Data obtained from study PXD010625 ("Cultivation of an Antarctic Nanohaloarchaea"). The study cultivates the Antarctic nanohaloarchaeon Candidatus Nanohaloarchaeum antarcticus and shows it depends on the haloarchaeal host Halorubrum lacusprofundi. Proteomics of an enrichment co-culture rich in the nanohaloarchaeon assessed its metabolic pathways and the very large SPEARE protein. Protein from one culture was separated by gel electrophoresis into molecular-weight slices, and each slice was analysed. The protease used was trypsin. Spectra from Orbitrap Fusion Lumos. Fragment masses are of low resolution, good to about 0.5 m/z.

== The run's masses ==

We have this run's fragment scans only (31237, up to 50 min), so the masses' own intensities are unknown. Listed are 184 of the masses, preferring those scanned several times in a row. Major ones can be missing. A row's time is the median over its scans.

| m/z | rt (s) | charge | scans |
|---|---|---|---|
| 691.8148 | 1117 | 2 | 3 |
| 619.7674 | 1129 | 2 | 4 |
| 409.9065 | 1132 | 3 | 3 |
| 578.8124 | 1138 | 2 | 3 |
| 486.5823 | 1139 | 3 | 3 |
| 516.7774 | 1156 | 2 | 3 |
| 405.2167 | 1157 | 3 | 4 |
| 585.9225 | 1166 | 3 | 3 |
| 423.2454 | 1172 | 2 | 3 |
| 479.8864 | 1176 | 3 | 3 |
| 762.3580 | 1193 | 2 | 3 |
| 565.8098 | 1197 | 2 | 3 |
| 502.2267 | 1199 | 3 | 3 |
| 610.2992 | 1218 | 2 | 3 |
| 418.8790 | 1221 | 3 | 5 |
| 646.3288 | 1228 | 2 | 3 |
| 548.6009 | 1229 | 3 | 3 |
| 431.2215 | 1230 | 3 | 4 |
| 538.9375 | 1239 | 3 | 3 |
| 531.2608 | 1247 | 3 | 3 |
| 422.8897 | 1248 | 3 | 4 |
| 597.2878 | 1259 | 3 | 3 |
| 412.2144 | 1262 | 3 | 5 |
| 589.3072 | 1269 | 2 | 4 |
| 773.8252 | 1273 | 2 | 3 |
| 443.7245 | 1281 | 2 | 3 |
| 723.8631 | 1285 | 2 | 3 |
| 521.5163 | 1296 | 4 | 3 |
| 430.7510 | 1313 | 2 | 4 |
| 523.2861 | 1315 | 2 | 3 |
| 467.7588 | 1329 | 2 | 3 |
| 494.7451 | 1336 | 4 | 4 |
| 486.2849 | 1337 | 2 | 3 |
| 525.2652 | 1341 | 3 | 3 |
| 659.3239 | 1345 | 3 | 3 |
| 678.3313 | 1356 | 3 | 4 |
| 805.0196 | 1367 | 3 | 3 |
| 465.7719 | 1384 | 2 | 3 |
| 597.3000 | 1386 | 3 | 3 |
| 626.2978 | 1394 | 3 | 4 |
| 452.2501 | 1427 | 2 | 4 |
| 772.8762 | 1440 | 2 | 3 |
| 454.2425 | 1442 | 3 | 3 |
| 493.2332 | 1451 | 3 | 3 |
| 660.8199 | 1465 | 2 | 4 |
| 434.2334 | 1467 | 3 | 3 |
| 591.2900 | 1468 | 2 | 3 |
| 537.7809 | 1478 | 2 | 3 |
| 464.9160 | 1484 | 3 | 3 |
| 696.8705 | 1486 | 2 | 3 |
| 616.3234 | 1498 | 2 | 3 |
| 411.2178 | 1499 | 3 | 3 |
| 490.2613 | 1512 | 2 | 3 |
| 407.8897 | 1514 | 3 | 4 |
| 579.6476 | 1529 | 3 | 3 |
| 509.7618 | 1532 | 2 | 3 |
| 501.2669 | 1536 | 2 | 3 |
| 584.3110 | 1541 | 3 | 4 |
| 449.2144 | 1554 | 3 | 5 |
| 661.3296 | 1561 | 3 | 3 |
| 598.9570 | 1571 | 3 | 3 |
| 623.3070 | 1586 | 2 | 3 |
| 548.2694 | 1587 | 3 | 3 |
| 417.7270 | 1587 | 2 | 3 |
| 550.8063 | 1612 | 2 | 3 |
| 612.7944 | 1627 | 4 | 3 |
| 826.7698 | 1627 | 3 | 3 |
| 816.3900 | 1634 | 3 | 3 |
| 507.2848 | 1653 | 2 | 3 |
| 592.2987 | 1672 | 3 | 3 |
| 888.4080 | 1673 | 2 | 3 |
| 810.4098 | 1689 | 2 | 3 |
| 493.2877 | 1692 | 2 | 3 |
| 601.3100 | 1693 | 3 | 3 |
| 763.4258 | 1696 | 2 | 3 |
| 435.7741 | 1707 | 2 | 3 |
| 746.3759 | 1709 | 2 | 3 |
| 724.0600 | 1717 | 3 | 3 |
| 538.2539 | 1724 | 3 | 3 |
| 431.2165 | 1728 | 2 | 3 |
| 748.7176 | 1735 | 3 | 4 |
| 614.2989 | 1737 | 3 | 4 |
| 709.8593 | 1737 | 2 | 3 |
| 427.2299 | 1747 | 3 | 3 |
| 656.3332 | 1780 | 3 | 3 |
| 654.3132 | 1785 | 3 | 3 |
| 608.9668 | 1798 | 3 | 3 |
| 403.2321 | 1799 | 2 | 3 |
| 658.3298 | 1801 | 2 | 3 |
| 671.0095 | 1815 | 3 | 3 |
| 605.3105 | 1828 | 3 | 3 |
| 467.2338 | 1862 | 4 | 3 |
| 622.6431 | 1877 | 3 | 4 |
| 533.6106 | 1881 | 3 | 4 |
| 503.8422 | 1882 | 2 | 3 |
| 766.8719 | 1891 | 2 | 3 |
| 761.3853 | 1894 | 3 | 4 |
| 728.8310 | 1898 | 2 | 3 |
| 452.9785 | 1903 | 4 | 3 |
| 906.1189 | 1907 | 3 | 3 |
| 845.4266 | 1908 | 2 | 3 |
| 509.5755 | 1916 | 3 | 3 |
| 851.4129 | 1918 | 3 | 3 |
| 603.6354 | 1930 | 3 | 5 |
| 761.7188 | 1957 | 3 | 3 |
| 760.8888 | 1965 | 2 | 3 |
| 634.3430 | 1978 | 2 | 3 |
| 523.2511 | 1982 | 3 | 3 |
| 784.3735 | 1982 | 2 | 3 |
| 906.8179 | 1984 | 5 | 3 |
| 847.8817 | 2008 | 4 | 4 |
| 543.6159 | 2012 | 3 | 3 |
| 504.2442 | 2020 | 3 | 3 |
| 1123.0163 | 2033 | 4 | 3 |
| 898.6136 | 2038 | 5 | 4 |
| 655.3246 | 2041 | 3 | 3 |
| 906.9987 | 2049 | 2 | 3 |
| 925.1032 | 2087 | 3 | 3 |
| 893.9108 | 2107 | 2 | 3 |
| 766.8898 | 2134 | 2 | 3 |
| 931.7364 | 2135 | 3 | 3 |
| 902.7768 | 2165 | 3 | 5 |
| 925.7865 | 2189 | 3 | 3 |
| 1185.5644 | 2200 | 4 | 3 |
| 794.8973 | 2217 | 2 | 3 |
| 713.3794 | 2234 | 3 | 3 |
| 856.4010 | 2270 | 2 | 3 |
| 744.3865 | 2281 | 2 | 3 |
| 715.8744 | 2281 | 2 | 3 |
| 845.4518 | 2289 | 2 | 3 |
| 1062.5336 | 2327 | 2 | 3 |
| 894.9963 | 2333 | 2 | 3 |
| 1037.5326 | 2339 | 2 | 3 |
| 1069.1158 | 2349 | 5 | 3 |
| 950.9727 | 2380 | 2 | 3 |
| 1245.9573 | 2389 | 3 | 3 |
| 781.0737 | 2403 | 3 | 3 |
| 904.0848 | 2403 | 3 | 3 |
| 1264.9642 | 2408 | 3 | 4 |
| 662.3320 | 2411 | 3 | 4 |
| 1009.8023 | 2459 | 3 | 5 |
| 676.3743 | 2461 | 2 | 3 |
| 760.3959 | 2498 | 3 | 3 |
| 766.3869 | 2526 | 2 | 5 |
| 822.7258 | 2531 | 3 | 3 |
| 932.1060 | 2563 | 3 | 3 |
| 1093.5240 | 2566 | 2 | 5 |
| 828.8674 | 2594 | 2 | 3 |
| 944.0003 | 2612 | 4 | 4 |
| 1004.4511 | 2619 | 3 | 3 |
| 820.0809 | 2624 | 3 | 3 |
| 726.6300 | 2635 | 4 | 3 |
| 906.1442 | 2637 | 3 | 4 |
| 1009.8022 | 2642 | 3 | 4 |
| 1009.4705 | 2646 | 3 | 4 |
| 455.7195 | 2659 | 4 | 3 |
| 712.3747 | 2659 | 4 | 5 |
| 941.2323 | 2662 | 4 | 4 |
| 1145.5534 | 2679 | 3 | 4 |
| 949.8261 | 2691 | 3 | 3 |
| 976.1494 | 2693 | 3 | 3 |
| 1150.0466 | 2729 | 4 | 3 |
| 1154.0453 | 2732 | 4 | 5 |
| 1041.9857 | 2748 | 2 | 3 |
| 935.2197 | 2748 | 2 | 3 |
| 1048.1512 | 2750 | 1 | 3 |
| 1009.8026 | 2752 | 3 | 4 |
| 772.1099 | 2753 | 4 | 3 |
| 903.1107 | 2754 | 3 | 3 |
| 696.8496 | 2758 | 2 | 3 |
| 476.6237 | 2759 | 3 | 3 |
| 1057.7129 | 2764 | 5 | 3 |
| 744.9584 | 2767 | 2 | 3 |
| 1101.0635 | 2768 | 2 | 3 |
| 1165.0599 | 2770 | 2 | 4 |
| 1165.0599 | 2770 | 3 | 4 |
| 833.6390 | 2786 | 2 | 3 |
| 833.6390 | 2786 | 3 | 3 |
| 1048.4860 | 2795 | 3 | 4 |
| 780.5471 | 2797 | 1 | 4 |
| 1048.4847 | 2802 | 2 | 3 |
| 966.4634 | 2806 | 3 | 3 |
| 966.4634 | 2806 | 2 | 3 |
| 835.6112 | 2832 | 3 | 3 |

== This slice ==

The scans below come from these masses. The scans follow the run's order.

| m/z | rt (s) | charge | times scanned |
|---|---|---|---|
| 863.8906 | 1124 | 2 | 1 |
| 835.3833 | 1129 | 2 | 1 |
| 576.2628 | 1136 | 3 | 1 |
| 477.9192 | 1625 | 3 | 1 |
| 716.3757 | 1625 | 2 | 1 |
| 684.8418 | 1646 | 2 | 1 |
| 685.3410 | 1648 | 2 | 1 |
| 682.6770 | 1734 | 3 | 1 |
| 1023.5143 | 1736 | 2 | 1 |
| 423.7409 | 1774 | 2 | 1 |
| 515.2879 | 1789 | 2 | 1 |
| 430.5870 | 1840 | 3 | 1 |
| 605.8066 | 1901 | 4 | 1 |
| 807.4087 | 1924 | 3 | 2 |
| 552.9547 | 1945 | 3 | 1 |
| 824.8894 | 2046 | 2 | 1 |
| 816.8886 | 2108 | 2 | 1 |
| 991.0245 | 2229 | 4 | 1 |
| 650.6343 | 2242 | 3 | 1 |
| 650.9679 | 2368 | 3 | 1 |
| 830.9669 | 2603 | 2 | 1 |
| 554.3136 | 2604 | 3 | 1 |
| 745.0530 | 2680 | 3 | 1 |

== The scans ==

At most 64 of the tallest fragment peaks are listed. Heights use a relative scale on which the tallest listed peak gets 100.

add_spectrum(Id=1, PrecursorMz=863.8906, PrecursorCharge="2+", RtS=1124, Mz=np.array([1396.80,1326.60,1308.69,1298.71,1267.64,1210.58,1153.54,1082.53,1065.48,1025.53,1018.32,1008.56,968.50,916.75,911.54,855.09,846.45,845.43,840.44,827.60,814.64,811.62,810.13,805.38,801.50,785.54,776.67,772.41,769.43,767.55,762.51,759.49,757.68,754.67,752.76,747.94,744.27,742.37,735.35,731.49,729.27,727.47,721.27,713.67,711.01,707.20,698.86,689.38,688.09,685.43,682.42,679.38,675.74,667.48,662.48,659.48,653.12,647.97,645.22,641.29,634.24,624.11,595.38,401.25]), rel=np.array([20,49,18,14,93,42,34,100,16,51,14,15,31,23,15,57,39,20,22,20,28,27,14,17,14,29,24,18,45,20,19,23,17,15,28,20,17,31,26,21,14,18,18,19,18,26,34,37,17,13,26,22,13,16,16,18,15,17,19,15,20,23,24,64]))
Annotated peaks:
401.25	y3+
595.38	y4+
645.22	b8+
682.42	y5+
698.86	y15++
742.37	y16++
759.49	b10+
769.43	y6+
814.64	y18++
840.44	y7+
855.09	parent-H2O++
911.54	y8+
968.50	y9+
1025.53	y10+
1065.48	y11-NH3+
1082.53	y11+
1153.54	y12+
1210.58	y13+
1267.64	y14+
1308.69	b16-H2O+
1326.60	b16+
1396.80	y15+
Matches:
1. VGSSEGGAGGGAASSH(+57.02)PER (confidence 90%)

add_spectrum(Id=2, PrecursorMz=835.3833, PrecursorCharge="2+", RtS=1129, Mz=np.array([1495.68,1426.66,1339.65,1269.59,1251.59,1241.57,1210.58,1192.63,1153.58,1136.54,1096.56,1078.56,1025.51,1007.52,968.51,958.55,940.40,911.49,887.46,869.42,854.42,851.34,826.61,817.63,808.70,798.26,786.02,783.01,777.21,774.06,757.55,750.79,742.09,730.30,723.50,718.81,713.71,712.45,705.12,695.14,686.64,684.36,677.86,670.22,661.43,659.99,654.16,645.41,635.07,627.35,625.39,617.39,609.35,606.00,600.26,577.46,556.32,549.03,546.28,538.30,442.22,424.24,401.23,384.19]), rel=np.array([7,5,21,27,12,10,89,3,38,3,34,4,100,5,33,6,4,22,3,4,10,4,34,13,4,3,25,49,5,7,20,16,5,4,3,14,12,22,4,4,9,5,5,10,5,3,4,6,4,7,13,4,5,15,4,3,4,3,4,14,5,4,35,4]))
Compared with scan 1, the neutral mass is about 57.01 Da lighter. The peaks in common include scan 1's b8+ and y3+. Shifted by that mass: that scan's b16+ to 1269.59, y4+ to 538.30, y5+ to 625.39, y6+ to 712.45, y8+ to 854.42.
Annotated peaks:
384.19	y3-NH3+
401.23	y3+
442.22	b5-H2O+
538.30	y4+
546.28	a7+
549.03	y12++
556.32	b7-H2O+
577.46	y13++
606.00	y14++
617.39	a8+
625.39	y5+
627.35	b8-H2O+
645.41	b8+
670.22	y15++
684.36	b9-H2O+
712.45	y6+
713.71	y16++
757.55	y17++
786.02	y18++
826.61	parent-H2O++
854.42	y8+
869.42	b12-H2O+
887.46	b12+
911.49	y9+
940.40	b13-H2O+
958.55	b13+
968.51	y10+
1007.52	y11-H2O+
1025.51	y11+
1078.56	y12-H2O+
1096.56	y12+
1136.54	y13-NH3+
1153.58	y13+
1192.63	y14-H2O+
1210.58	y14+
1241.57	a16+
1251.59	b16-H2O+
1269.59	b16+
1339.65	y15+
1426.66	y16+
Matches:
1. VGSSEGGAGGGAASSHPER (confidence 99%)

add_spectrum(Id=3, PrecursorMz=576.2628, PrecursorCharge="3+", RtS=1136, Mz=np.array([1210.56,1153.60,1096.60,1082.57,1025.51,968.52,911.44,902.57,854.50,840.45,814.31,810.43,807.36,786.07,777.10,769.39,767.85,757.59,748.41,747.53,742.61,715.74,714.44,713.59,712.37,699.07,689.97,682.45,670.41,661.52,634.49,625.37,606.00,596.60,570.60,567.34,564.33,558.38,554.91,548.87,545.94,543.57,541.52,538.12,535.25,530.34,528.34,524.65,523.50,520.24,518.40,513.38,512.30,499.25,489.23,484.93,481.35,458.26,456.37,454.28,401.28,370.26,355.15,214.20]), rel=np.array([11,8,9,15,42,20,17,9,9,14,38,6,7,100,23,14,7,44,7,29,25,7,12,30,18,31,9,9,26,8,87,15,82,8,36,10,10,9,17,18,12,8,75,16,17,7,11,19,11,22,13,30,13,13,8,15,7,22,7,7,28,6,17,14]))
Annotated peaks: none made
Matches: none found

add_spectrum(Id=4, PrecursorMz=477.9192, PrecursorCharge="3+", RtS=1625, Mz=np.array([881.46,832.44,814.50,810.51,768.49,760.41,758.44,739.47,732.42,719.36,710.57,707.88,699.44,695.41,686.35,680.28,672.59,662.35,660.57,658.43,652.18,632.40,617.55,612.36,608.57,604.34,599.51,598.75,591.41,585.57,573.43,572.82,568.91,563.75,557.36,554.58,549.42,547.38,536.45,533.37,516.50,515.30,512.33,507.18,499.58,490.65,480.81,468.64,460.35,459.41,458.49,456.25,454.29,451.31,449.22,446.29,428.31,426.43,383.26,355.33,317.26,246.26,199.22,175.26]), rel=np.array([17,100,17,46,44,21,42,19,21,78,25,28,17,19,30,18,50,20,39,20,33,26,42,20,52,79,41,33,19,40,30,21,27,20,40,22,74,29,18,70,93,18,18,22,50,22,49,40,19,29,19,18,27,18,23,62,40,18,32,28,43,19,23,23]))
Annotated peaks:
175.26	y1+
246.26	y2+
317.26	y3+
383.26	b4-H2O+
446.29	y4+
454.29	b5-H2O+
480.81	y9++
515.30	y5-H2O+
516.50	y10++
533.37	y5+
572.82	y11++
604.34	y6+
608.57	y12++
652.18	y13++
695.41	b7-H2O+
719.36	y7+
832.44	y8+
881.46	b9-H2O+
Matches:
1. ESALAKLDASEAAR (confidence 99%)

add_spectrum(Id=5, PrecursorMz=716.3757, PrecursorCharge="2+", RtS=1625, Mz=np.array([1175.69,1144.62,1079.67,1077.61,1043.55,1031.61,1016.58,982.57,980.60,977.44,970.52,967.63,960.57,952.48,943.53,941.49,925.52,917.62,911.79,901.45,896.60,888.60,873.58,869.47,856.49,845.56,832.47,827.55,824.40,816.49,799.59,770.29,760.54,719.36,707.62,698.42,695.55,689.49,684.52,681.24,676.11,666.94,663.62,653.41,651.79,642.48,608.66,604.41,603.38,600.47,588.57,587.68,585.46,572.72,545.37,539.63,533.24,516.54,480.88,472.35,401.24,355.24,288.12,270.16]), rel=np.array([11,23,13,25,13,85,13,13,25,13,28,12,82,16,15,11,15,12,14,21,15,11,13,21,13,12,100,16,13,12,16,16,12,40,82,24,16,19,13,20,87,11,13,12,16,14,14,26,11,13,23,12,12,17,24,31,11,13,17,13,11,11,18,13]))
The same neutral mass as scan 4, in a different charge state and at about the same time. The peaks in common include scan 4's y5+, y6+, y7+, y8+, y9++ and y10++.
Annotated peaks:
270.16	b3-H2O+
288.12	b3+
401.24	b4+
472.35	b5+
480.88	y9++
516.54	y10++
533.24	y5+
600.47	b6+
604.41	y6+
695.55	b7-H2O+
707.62	parent-H2O++
719.36	y7+
832.47	y8+
943.53	y9-NH3+
960.57	y9+
1031.61	y10+
1144.62	y11+
Matches:
1. ESALAKLDASEAAR (confidence 99%)

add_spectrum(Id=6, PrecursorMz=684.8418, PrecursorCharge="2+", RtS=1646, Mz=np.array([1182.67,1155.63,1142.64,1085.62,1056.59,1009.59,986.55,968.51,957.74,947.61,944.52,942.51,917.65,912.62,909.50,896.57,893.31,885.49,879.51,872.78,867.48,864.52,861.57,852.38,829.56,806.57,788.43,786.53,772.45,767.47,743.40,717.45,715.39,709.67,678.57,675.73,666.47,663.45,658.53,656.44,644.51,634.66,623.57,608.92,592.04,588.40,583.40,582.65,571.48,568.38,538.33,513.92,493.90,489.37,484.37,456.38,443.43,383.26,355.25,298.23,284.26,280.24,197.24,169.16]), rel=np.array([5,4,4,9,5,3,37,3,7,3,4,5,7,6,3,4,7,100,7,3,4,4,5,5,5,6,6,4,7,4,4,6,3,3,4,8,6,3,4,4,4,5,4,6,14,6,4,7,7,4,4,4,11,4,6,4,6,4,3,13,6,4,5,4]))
Annotated peaks:
169.16	b2-H2O+
284.26	b3+
355.25	a4+
383.26	b4+
456.38	a5+
484.37	b5+
489.37	y5+
493.90	y10++
588.40	y6+
592.04	y12++
717.45	y7+
788.43	y8+
867.48	y9-H2O+
885.49	y9+
909.50	a10+
968.51	y10-H2O+
986.55	y10+
1085.62	y11+
1182.67	y12+
Matches:
1. DAPVTPAEVGDAAR (confidence 99%)

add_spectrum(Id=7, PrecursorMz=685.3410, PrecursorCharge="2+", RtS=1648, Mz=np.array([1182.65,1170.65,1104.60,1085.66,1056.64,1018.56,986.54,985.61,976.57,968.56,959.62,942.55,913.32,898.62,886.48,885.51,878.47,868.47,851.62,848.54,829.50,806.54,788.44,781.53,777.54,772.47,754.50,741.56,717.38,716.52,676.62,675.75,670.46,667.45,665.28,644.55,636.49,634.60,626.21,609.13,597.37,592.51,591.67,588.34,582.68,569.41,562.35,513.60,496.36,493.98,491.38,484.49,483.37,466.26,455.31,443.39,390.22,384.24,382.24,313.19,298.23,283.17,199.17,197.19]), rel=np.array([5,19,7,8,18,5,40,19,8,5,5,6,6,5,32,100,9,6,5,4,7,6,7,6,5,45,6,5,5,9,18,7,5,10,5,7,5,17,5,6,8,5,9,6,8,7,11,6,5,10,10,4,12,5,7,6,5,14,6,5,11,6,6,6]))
Annotated peaks:
443.39	y9++
466.26	b5-H2O+
493.98	y10++
588.34	y6+
591.67	y12++
781.53	b8+
788.44	y8+
868.47	y9-NH3+
885.51	y9+
886.48	y9+ iso1
968.56	y10-H2O+
986.54	y10+
1085.66	y11+
1182.65	y12+
Matches:
1. DAPVTPAEVGDAAR at M+1 (confidence 99%)

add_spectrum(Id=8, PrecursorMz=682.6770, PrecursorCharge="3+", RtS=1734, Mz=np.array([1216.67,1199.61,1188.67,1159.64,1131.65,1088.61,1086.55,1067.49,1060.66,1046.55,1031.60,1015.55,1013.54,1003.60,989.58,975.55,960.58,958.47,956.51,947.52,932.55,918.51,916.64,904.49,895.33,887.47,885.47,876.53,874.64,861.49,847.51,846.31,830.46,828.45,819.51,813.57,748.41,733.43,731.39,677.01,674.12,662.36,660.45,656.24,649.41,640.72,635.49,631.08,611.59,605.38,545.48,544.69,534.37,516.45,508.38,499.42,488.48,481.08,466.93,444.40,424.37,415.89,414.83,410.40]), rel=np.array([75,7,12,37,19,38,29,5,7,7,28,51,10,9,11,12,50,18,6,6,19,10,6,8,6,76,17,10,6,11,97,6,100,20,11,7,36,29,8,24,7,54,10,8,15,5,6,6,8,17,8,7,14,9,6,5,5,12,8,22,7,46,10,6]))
Annotated peaks:
415.89	y8++
424.37	b7++
444.40	y9++
481.08	b8++
508.38	y11++
516.45	b9++
534.37	b4+ or y4+
605.38	y5+
649.41	b5+
662.36	y6+
677.01	parent-H2O+++
731.39	b6-NH3+
733.43	y7+
748.41	b6+
819.51	a7+
830.46	y8+
847.51	b7+
887.47	y9+
916.64	y18++
932.55	a8+
958.47	y10+
960.58	b8+
1003.60	a9+
1013.54	b9-H2O+
1015.55	y11+
1031.60	b9+
1086.55	y12+
1088.61	b10+
1159.64	b11+
1199.61	y13+
1216.67	b12+
Matches:
1. VDRYDVVIAGAGPAGAQC(+57.02)AR (confidence 99%)

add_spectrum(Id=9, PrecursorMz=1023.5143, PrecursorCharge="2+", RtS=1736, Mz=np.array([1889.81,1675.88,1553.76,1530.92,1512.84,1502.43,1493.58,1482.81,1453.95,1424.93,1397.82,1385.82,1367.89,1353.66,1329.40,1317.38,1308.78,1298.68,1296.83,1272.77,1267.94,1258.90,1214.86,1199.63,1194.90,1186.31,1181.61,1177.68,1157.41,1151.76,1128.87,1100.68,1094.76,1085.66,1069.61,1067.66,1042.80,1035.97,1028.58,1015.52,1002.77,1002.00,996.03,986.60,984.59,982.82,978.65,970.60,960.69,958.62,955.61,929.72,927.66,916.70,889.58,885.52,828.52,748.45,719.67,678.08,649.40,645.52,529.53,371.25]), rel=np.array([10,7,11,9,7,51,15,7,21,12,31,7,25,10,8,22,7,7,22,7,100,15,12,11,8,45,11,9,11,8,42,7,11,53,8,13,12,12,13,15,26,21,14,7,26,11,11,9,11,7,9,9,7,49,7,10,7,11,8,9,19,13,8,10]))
Same neutral mass as scan 8, in a different charge state and at about the same time. Shared peaks include scan 8's b5+, b6+, b8+, y10+, y11+, y13+ and y18++.
Annotated peaks:
371.25	b3+
649.40	b5+
748.45	b6+
916.70	y18++
927.66	b19-H2O++
958.62	y10+
960.69	b8+
1015.52	y11+
1069.61	y12-NH3+
1199.63	y13+
1296.83	b13-NH3+
1298.68	y14+
1367.89	b14-NH3+
1397.82	y15+
1424.93	b15-NH3+
1675.88	y17+
Matches:
1. VDRYDVVIAGAGPAGAQC(+57.02)AR (confidence 90%)

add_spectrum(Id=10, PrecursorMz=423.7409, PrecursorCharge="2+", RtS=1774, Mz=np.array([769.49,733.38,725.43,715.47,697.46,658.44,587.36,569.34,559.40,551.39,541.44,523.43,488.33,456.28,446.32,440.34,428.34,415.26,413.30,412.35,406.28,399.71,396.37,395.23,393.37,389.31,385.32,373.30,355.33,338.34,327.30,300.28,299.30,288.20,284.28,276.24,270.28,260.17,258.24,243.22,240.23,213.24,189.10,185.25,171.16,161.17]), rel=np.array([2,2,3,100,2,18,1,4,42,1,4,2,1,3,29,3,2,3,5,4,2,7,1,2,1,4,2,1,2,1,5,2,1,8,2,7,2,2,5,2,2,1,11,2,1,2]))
Annotated peaks:
189.10	b2+
258.24	y2-H2O+
270.28	b3-H2O+
276.24	y2+
288.20	b3+
389.31	y3+
440.34	b5-H2O+
446.32	y4+
541.44	y5-H2O+
559.40	y5+
658.44	y6+
697.46	y7-H2O+
715.47	y7+
Matches:
1. MGVIGLEK (confidence 99%)

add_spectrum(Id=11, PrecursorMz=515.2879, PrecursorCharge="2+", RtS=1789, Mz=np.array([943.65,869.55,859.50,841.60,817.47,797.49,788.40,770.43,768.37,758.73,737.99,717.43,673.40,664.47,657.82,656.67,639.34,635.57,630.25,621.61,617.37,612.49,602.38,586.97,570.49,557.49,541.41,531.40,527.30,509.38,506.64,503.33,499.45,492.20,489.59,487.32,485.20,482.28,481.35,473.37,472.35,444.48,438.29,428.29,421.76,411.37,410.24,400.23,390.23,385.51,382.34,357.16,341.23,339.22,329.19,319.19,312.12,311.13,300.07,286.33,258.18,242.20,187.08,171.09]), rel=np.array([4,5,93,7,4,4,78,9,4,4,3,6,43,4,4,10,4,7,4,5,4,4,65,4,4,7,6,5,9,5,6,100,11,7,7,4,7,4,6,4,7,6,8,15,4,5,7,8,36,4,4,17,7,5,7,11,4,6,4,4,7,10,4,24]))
Annotated peaks:
171.09	b2+
242.20	b3+
319.19	y3+
329.19	a4+
339.22	b4-H2O+
357.16	b4+
390.23	y4+
400.23	a5+
410.24	b5-H2O+
428.29	b5+
503.33	y5+
509.38	b6-H2O+
527.30	b6+
602.38	y6+
673.40	y7+
770.43	y8-H2O+ or a9+
788.40	y8+
859.50	y9+
Matches:
1. GLADAVIASGR (confidence 99%)

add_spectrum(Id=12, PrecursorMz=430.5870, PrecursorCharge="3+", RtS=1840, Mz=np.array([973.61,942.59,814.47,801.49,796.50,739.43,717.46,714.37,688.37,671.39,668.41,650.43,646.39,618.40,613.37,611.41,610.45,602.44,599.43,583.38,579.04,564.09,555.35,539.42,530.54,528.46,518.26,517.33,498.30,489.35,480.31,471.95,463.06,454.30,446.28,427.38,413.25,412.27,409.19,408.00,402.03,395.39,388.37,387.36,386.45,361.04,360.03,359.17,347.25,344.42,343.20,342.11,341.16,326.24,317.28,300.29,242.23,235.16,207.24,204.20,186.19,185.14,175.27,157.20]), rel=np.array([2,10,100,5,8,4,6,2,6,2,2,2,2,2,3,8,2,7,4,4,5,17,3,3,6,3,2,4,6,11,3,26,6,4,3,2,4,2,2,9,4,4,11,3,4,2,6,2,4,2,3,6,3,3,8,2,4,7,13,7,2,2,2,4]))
Annotated peaks:
204.20	y2+
207.24	a2+
235.16	b2+
317.28	y3+
388.37	y4+
408.00	y8++
471.95	y9++
489.35	y5+
528.46	y10++
564.09	y11++
602.44	y6+
688.37	b6+
717.46	y7+
796.50	y8-H2O+
801.49	b7+
814.47	y8+
942.59	y9+
973.61	b9+
Matches:
1. YAIKPDLTALGK (confidence 99%)

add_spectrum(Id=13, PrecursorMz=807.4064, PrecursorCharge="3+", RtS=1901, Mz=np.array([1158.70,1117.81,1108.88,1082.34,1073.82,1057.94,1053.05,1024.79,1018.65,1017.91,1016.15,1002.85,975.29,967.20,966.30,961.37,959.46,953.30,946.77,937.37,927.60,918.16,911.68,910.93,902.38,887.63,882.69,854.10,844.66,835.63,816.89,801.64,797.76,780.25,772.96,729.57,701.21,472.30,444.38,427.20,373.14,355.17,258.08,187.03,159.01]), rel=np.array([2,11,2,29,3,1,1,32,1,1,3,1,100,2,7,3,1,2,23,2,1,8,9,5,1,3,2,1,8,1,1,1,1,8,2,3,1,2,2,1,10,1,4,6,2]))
Annotated peaks:
187.03	b2+
258.08	b3+
373.14	b4+
729.57	y13++
780.25	y14++
844.66	y15++
887.63	y7+
918.16	y16++
946.77	y17++
975.29	y18++
1024.79	y19++
1082.34	y20++
1117.81	y21++
Matches:
1. DAADVGGFETGATVLERREEIGK (confidence 99%)

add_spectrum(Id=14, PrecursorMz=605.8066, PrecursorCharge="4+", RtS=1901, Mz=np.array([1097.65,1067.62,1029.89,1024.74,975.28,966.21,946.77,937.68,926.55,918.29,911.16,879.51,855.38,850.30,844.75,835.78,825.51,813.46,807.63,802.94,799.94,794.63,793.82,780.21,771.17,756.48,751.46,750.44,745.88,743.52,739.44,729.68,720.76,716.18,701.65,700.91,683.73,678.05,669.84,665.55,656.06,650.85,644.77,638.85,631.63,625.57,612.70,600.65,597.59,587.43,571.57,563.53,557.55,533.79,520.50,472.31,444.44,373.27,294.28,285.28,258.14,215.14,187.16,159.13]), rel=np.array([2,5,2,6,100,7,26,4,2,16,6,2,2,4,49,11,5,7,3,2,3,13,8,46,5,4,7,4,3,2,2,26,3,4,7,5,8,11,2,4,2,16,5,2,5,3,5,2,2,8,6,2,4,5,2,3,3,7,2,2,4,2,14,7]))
Same neutral mass as scan 13, at another charge and at about the same time. The peaks in common include scan 13's b4+, y13++, y14++, y15++, y16++, y17++, y18++ and y19++.
Annotated peaks:
187.16	b2+ or y2-NH3+
258.14	b3+
373.27	b4+
472.31	b5+
665.55	y11++
683.73	y19+++
700.91	y12++
729.68	y13++
780.21	y14++
835.78	y15-H2O++ or y15-NH3++
844.75	y15++
918.29	y16++
946.77	y17++
975.28	y18++
1024.74	y19++
Matches:
1. DAADVGGFETGATVLERREEIGK (confidence 99%)

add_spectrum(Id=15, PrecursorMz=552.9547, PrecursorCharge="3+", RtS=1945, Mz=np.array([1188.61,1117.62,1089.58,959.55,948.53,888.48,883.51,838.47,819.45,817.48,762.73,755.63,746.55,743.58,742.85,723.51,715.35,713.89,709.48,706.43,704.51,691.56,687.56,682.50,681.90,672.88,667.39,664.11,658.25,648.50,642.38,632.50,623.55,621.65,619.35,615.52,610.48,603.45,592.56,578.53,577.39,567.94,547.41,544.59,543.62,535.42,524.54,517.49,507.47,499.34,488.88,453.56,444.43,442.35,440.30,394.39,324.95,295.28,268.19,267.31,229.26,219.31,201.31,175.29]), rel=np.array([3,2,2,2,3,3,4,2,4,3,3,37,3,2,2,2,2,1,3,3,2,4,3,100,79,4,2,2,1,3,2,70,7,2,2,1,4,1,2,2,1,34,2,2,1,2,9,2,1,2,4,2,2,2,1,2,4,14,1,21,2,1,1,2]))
Annotated peaks:
267.31	a2+
295.28	b2+
324.95	y5++
453.56	y8++
488.88	y9++
524.54	y10++
567.94	y11++
610.48	b5+
623.55	y12-H2O++
632.50	y12++
648.50	y5+
681.90	y13++
755.63	y14++
Matches:
1. FFVESAAAADRFAVR (confidence 99%)

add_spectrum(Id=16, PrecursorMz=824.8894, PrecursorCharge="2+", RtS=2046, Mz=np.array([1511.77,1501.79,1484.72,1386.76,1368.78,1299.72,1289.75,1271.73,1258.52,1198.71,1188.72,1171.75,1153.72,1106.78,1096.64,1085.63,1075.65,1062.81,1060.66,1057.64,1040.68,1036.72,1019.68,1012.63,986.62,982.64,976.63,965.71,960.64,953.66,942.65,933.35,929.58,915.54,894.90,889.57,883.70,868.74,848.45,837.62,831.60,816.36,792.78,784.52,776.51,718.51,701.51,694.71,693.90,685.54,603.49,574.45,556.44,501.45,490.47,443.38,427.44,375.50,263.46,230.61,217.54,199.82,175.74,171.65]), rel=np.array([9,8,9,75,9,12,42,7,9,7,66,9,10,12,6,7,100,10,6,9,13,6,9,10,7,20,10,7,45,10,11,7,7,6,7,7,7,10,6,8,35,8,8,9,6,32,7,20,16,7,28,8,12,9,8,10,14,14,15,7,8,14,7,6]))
Annotated peaks:
375.50	y3+
443.38	b4-H2O+
490.47	y4+
556.44	b5-H2O+
574.45	b5+
603.49	y5+
693.90	y12++
701.51	y6-NH3+
718.51	y6+
831.60	y7+
942.65	y8-H2O+
960.64	y8+
1057.64	y9-H2O+
1075.65	y9+
1171.75	y10-NH3+
1188.72	y10+
1271.73	y11-H2O+
1289.75	y11+
1368.78	y12-H2O+
1386.76	y12+
1501.79	y13+
Matches:
1. M(+15.99)DPTLDEIDLDTVR (confidence 99%)

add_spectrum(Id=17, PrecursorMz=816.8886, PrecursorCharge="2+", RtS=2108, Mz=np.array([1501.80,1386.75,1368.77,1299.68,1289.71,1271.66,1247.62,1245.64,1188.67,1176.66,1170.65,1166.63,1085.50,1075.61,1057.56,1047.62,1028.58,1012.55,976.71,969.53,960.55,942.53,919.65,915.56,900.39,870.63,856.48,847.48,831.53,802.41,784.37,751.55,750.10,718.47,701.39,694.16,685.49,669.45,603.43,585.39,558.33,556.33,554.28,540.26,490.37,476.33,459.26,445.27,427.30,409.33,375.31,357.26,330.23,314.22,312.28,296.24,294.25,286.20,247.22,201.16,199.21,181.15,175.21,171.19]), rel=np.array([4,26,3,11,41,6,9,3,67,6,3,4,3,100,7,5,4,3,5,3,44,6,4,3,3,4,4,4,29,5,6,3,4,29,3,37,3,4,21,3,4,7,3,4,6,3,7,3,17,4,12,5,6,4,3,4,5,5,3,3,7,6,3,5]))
Relative to scan 16, the neutral mass is about 16.00 Da lighter. The peaks in common include that scan's y7+, y8+, y9+, y10+, y11+, y12+, y12++ and y13+. Moved by the same mass: scan 16's b5+ to 558.33.
Annotated peaks:
175.21	y1+
247.22	b2+
357.26	y3-H2O+
375.31	y3+
427.30	b4-H2O+
445.27	b4+
490.37	y4+
540.26	b5-H2O+
558.33	b5+
585.39	y5-H2O+
603.43	y5+
694.16	y12++
701.39	y6-NH3+
718.47	y6+
751.55	y13++
784.37	b7-H2O+
802.41	b7+
831.53	y7+
915.56	b8+
942.53	y8-H2O+
960.55	y8+
1012.55	b9-H2O+
1057.56	y9-H2O+
1075.61	y9+
1170.65	y10-H2O+
1188.67	y10+
1271.66	y11-H2O+
1289.71	y11+
1368.77	y12-H2O+
1386.75	y12+
1501.80	y13+
Matches:
1. MDPTLDEIDLDTVR (confidence 90%)

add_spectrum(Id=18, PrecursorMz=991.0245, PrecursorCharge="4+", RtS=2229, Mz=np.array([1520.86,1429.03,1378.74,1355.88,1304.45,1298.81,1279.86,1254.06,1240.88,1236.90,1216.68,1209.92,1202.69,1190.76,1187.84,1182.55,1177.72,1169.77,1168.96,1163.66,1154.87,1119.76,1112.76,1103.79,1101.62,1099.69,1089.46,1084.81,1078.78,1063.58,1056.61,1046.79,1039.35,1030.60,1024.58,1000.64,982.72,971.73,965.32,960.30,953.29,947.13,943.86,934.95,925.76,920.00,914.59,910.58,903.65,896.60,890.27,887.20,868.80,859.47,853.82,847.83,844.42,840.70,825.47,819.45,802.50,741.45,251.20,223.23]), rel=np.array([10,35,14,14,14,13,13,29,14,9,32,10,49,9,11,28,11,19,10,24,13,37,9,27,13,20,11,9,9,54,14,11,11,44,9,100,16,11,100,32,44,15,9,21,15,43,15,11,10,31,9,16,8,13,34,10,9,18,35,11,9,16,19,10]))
Annotated peaks: none made
Matches: no reliable match

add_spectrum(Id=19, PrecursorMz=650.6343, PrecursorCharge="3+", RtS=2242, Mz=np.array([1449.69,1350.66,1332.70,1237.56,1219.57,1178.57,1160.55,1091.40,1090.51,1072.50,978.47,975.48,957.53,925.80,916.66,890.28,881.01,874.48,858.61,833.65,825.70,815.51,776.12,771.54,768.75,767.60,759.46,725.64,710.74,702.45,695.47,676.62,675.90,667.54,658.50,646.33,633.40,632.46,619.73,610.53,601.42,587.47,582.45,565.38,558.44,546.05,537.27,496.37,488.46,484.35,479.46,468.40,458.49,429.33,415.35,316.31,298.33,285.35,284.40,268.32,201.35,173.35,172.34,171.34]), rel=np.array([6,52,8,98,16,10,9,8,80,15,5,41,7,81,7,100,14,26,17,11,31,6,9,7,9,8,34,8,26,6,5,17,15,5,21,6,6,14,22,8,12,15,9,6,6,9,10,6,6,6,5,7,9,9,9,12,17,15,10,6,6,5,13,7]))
Annotated peaks:
268.32	b3-NH3+
284.40	y2+
285.35	b3+
415.35	y3+
546.05	y9++
582.45	b6-H2O+
587.47	b11-H2O++
601.42	y4+
610.53	y10-H2O++
619.73	y10++
695.47	b7-H2O+
702.45	y5+
725.64	y12++
759.46	y6+
768.75	b14++
776.12	y13++
833.65	y14++
874.48	y7+
881.01	y15-H2O++
890.28	y15++
975.48	y8+
1072.50	y9-H2O+
1090.51	y9+
1091.40	y9+ iso1
1219.57	y10-H2O+
1237.56	y10+
1332.70	y11-H2O+ or b13-NH3+
1350.66	y11+
1449.69	y12+
Matches:
1. NGLDTVLFDTDGTWMHK (confidence 90%)

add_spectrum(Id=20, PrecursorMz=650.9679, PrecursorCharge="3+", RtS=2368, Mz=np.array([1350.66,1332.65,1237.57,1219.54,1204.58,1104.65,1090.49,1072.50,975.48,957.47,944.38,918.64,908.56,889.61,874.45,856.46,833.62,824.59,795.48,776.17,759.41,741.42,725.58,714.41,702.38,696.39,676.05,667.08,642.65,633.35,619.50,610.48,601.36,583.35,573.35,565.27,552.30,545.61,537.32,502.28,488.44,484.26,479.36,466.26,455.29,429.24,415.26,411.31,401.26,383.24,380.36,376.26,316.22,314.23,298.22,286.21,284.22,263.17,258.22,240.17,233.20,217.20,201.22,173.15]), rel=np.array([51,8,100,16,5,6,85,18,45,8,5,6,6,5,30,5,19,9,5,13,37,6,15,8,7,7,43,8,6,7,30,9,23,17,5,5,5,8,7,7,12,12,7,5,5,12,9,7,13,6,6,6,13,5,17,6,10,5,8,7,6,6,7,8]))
Against scan 19, this peptide measures about 1.00 Da heavier. Recurring here: scan 19's y7+, y8+, y9+, y10+, y10++, y12++, y13++ and y14++.
Annotated peaks:
173.15	b2+
258.22	a3+
284.22	y2+
286.21	b3+
380.36	y6++
383.24	b4-H2O+
401.26	b4+
415.26	y3+
479.36	y8-H2O++
484.26	b5-H2O+ or y12+++
488.44	y8++
502.28	b5+
573.35	a6+
583.35	b6-H2O+ or y4-H2O+
601.36	y4+ or b6+
610.48	y10-H2O++
619.50	y10++
676.05	y11++ or b13++
696.39	b7-H2O+
702.38	y5+
714.41	b7+
725.58	y12++
741.42	y6-H2O+
759.41	y6+
776.17	y13++
824.59	y14-H2O++
833.62	y14++
856.46	y7-H2O+
874.45	y7+
918.64	y16++
957.47	y8-H2O+
975.48	y8+
1072.50	y9-H2O+
1090.49	y9+
1219.54	y10-H2O+
1237.57	y10+
1350.66	y11+ or b13+
Matches:
1. N(+0.98)GLDTVLFDTDGTWMHK (confidence 98%)

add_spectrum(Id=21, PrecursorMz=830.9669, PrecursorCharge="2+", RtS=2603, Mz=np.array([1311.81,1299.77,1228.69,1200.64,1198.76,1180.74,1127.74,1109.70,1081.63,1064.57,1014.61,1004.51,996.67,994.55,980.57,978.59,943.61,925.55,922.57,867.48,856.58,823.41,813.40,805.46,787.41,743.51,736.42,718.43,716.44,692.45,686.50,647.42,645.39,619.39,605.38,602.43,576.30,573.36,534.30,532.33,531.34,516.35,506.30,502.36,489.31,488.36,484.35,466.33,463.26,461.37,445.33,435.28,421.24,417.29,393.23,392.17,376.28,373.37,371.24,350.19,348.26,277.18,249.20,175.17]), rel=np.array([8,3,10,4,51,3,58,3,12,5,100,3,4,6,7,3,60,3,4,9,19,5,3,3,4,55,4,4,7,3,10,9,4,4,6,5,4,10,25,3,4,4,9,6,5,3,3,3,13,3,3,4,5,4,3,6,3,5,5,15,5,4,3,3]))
Annotated peaks:
175.17	y1+
350.19	b3+
373.37	y3+
435.28	a4+
445.33	b4-H2O+
463.26	b4+
484.35	y4-H2O+
502.36	y4+
506.30	a5+
516.35	b5-H2O+
534.30	b5+
573.36	y5+
619.39	a6+
647.42	b6+
686.50	y6+
718.43	b7+
743.51	y7+
787.41	b8-H2O+
805.46	b8+
856.58	y8+
925.55	y9-H2O+
943.61	y9+
996.67	y10-H2O+
1014.61	y10+
1109.70	y11-H2O+
1127.74	y11+
1180.74	y12-H2O+
1198.76	y12+
1311.81	y13+
Matches:
1. ADYLAIASLGLAEVVR (confidence 99%)

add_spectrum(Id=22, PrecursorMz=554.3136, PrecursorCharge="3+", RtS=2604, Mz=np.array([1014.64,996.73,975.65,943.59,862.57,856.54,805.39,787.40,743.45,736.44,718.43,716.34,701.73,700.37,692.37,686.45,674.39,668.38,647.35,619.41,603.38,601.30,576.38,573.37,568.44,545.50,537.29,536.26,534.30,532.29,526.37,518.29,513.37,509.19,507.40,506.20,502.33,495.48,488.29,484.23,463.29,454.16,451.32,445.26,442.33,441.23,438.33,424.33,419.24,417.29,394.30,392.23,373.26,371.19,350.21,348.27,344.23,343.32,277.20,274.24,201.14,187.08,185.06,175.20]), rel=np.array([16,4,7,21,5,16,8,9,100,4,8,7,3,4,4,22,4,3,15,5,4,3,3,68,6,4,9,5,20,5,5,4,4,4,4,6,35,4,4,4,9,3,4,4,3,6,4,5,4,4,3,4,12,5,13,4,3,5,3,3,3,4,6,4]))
Same neutral mass as scan 21, at another charge and at about the same time. The peaks in common include scan 21's y3+, y4+, y5+, y6+, y7+, y8+, y9+ and y10+.
Annotated peaks:
175.20	y1+
187.08	b2+
274.24	y2+
350.21	b3+
373.26	y3+
445.26	b4-H2O+
463.29	b4+
488.29	b10++
502.33	y4+
534.30	b5+
573.37	y5+
647.35	b6+
686.45	y6+
700.37	b7-H2O+
718.43	b7+
743.45	y7+
787.40	b8-H2O+
805.39	b8+
856.54	y8+
943.59	y9+
975.65	b10+
1014.64	y10+
Matches:
1. ADYLAIASLGLAEVVR (confidence 99%)

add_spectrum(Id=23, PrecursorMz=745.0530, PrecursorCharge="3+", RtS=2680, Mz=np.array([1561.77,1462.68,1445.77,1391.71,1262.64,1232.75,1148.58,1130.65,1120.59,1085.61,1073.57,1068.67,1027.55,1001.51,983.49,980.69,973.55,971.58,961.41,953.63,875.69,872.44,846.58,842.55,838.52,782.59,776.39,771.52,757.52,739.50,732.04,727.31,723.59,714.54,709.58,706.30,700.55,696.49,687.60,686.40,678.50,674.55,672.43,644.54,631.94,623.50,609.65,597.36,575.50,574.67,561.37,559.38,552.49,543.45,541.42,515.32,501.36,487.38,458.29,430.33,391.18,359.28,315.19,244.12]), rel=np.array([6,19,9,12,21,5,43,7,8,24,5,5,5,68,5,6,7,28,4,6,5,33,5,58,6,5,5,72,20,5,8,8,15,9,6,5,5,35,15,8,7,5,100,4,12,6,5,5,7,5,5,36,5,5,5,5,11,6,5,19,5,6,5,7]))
Annotated peaks:
359.28	y3+
430.33	y4+
458.29	b4+
501.36	b9++
541.42	y5-H2O+
543.45	y10++
559.38	y5+
631.94	b11++
672.43	y6+
686.40	b6+
687.60	b12-H2O++
696.49	b12++
723.59	b13-NH3++
732.04	b13++
757.52	b7+
771.52	y7+
842.55	y8+
872.44	b8+
953.63	y9-H2O+
971.58	y9+
983.49	b9-H2O+
1001.51	b9+
1085.61	y10+
1130.65	b10-H2O+
1148.58	b10+
1232.75	y11+
1262.64	b11+
1391.71	b12+
1445.77	b13-NH3+
1462.68	b13+
1561.77	b14+
Matches:
1. TSLRDLADEFNEAVLEAALR (confidence 99%)

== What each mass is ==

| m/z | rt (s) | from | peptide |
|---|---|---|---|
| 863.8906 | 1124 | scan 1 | VGSSEGGAGGGAASSH(+57.02)PER |
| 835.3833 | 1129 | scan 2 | VGSSEGGAGGGAASSHPER |
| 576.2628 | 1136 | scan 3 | unassigned |
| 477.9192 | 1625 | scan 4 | ESALAKLDASEAAR |
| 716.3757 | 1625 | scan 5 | ESALAKLDASEAAR |
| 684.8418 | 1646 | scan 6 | DAPVTPAEVGDAAR |
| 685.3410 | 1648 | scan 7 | DAPVTPAEVGDAAR at M+1 |
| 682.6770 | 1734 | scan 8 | VDRYDVVIAGAGPAGAQC(+57.02)AR |
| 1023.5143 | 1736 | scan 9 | VDRYDVVIAGAGPAGAQC(+57.02)AR |
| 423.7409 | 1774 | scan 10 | MGVIGLEK |
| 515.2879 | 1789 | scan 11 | GLADAVIASGR |
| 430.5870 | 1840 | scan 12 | YAIKPDLTALGK |
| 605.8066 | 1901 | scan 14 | DAADVGGFETGATVLERREEIGK |
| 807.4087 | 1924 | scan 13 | DAADVGGFETGATVLERREEIGK |
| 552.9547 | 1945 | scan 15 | FFVESAAAADRFAVR |
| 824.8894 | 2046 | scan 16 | M(+15.99)DPTLDEIDLDTVR |
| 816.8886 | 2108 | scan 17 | MDPTLDEIDLDTVR |
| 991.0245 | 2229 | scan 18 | unassigned |
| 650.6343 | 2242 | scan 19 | NGLDTVLFDTDGTWMHK |
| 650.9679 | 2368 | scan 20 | N(+0.98)GLDTVLFDTDGTWMHK |
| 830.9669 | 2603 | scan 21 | ADYLAIASLGLAEVVR |
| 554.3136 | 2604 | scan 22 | ADYLAIASLGLAEVVR |
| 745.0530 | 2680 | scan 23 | TSLRDLADEFNEAVLEAALR |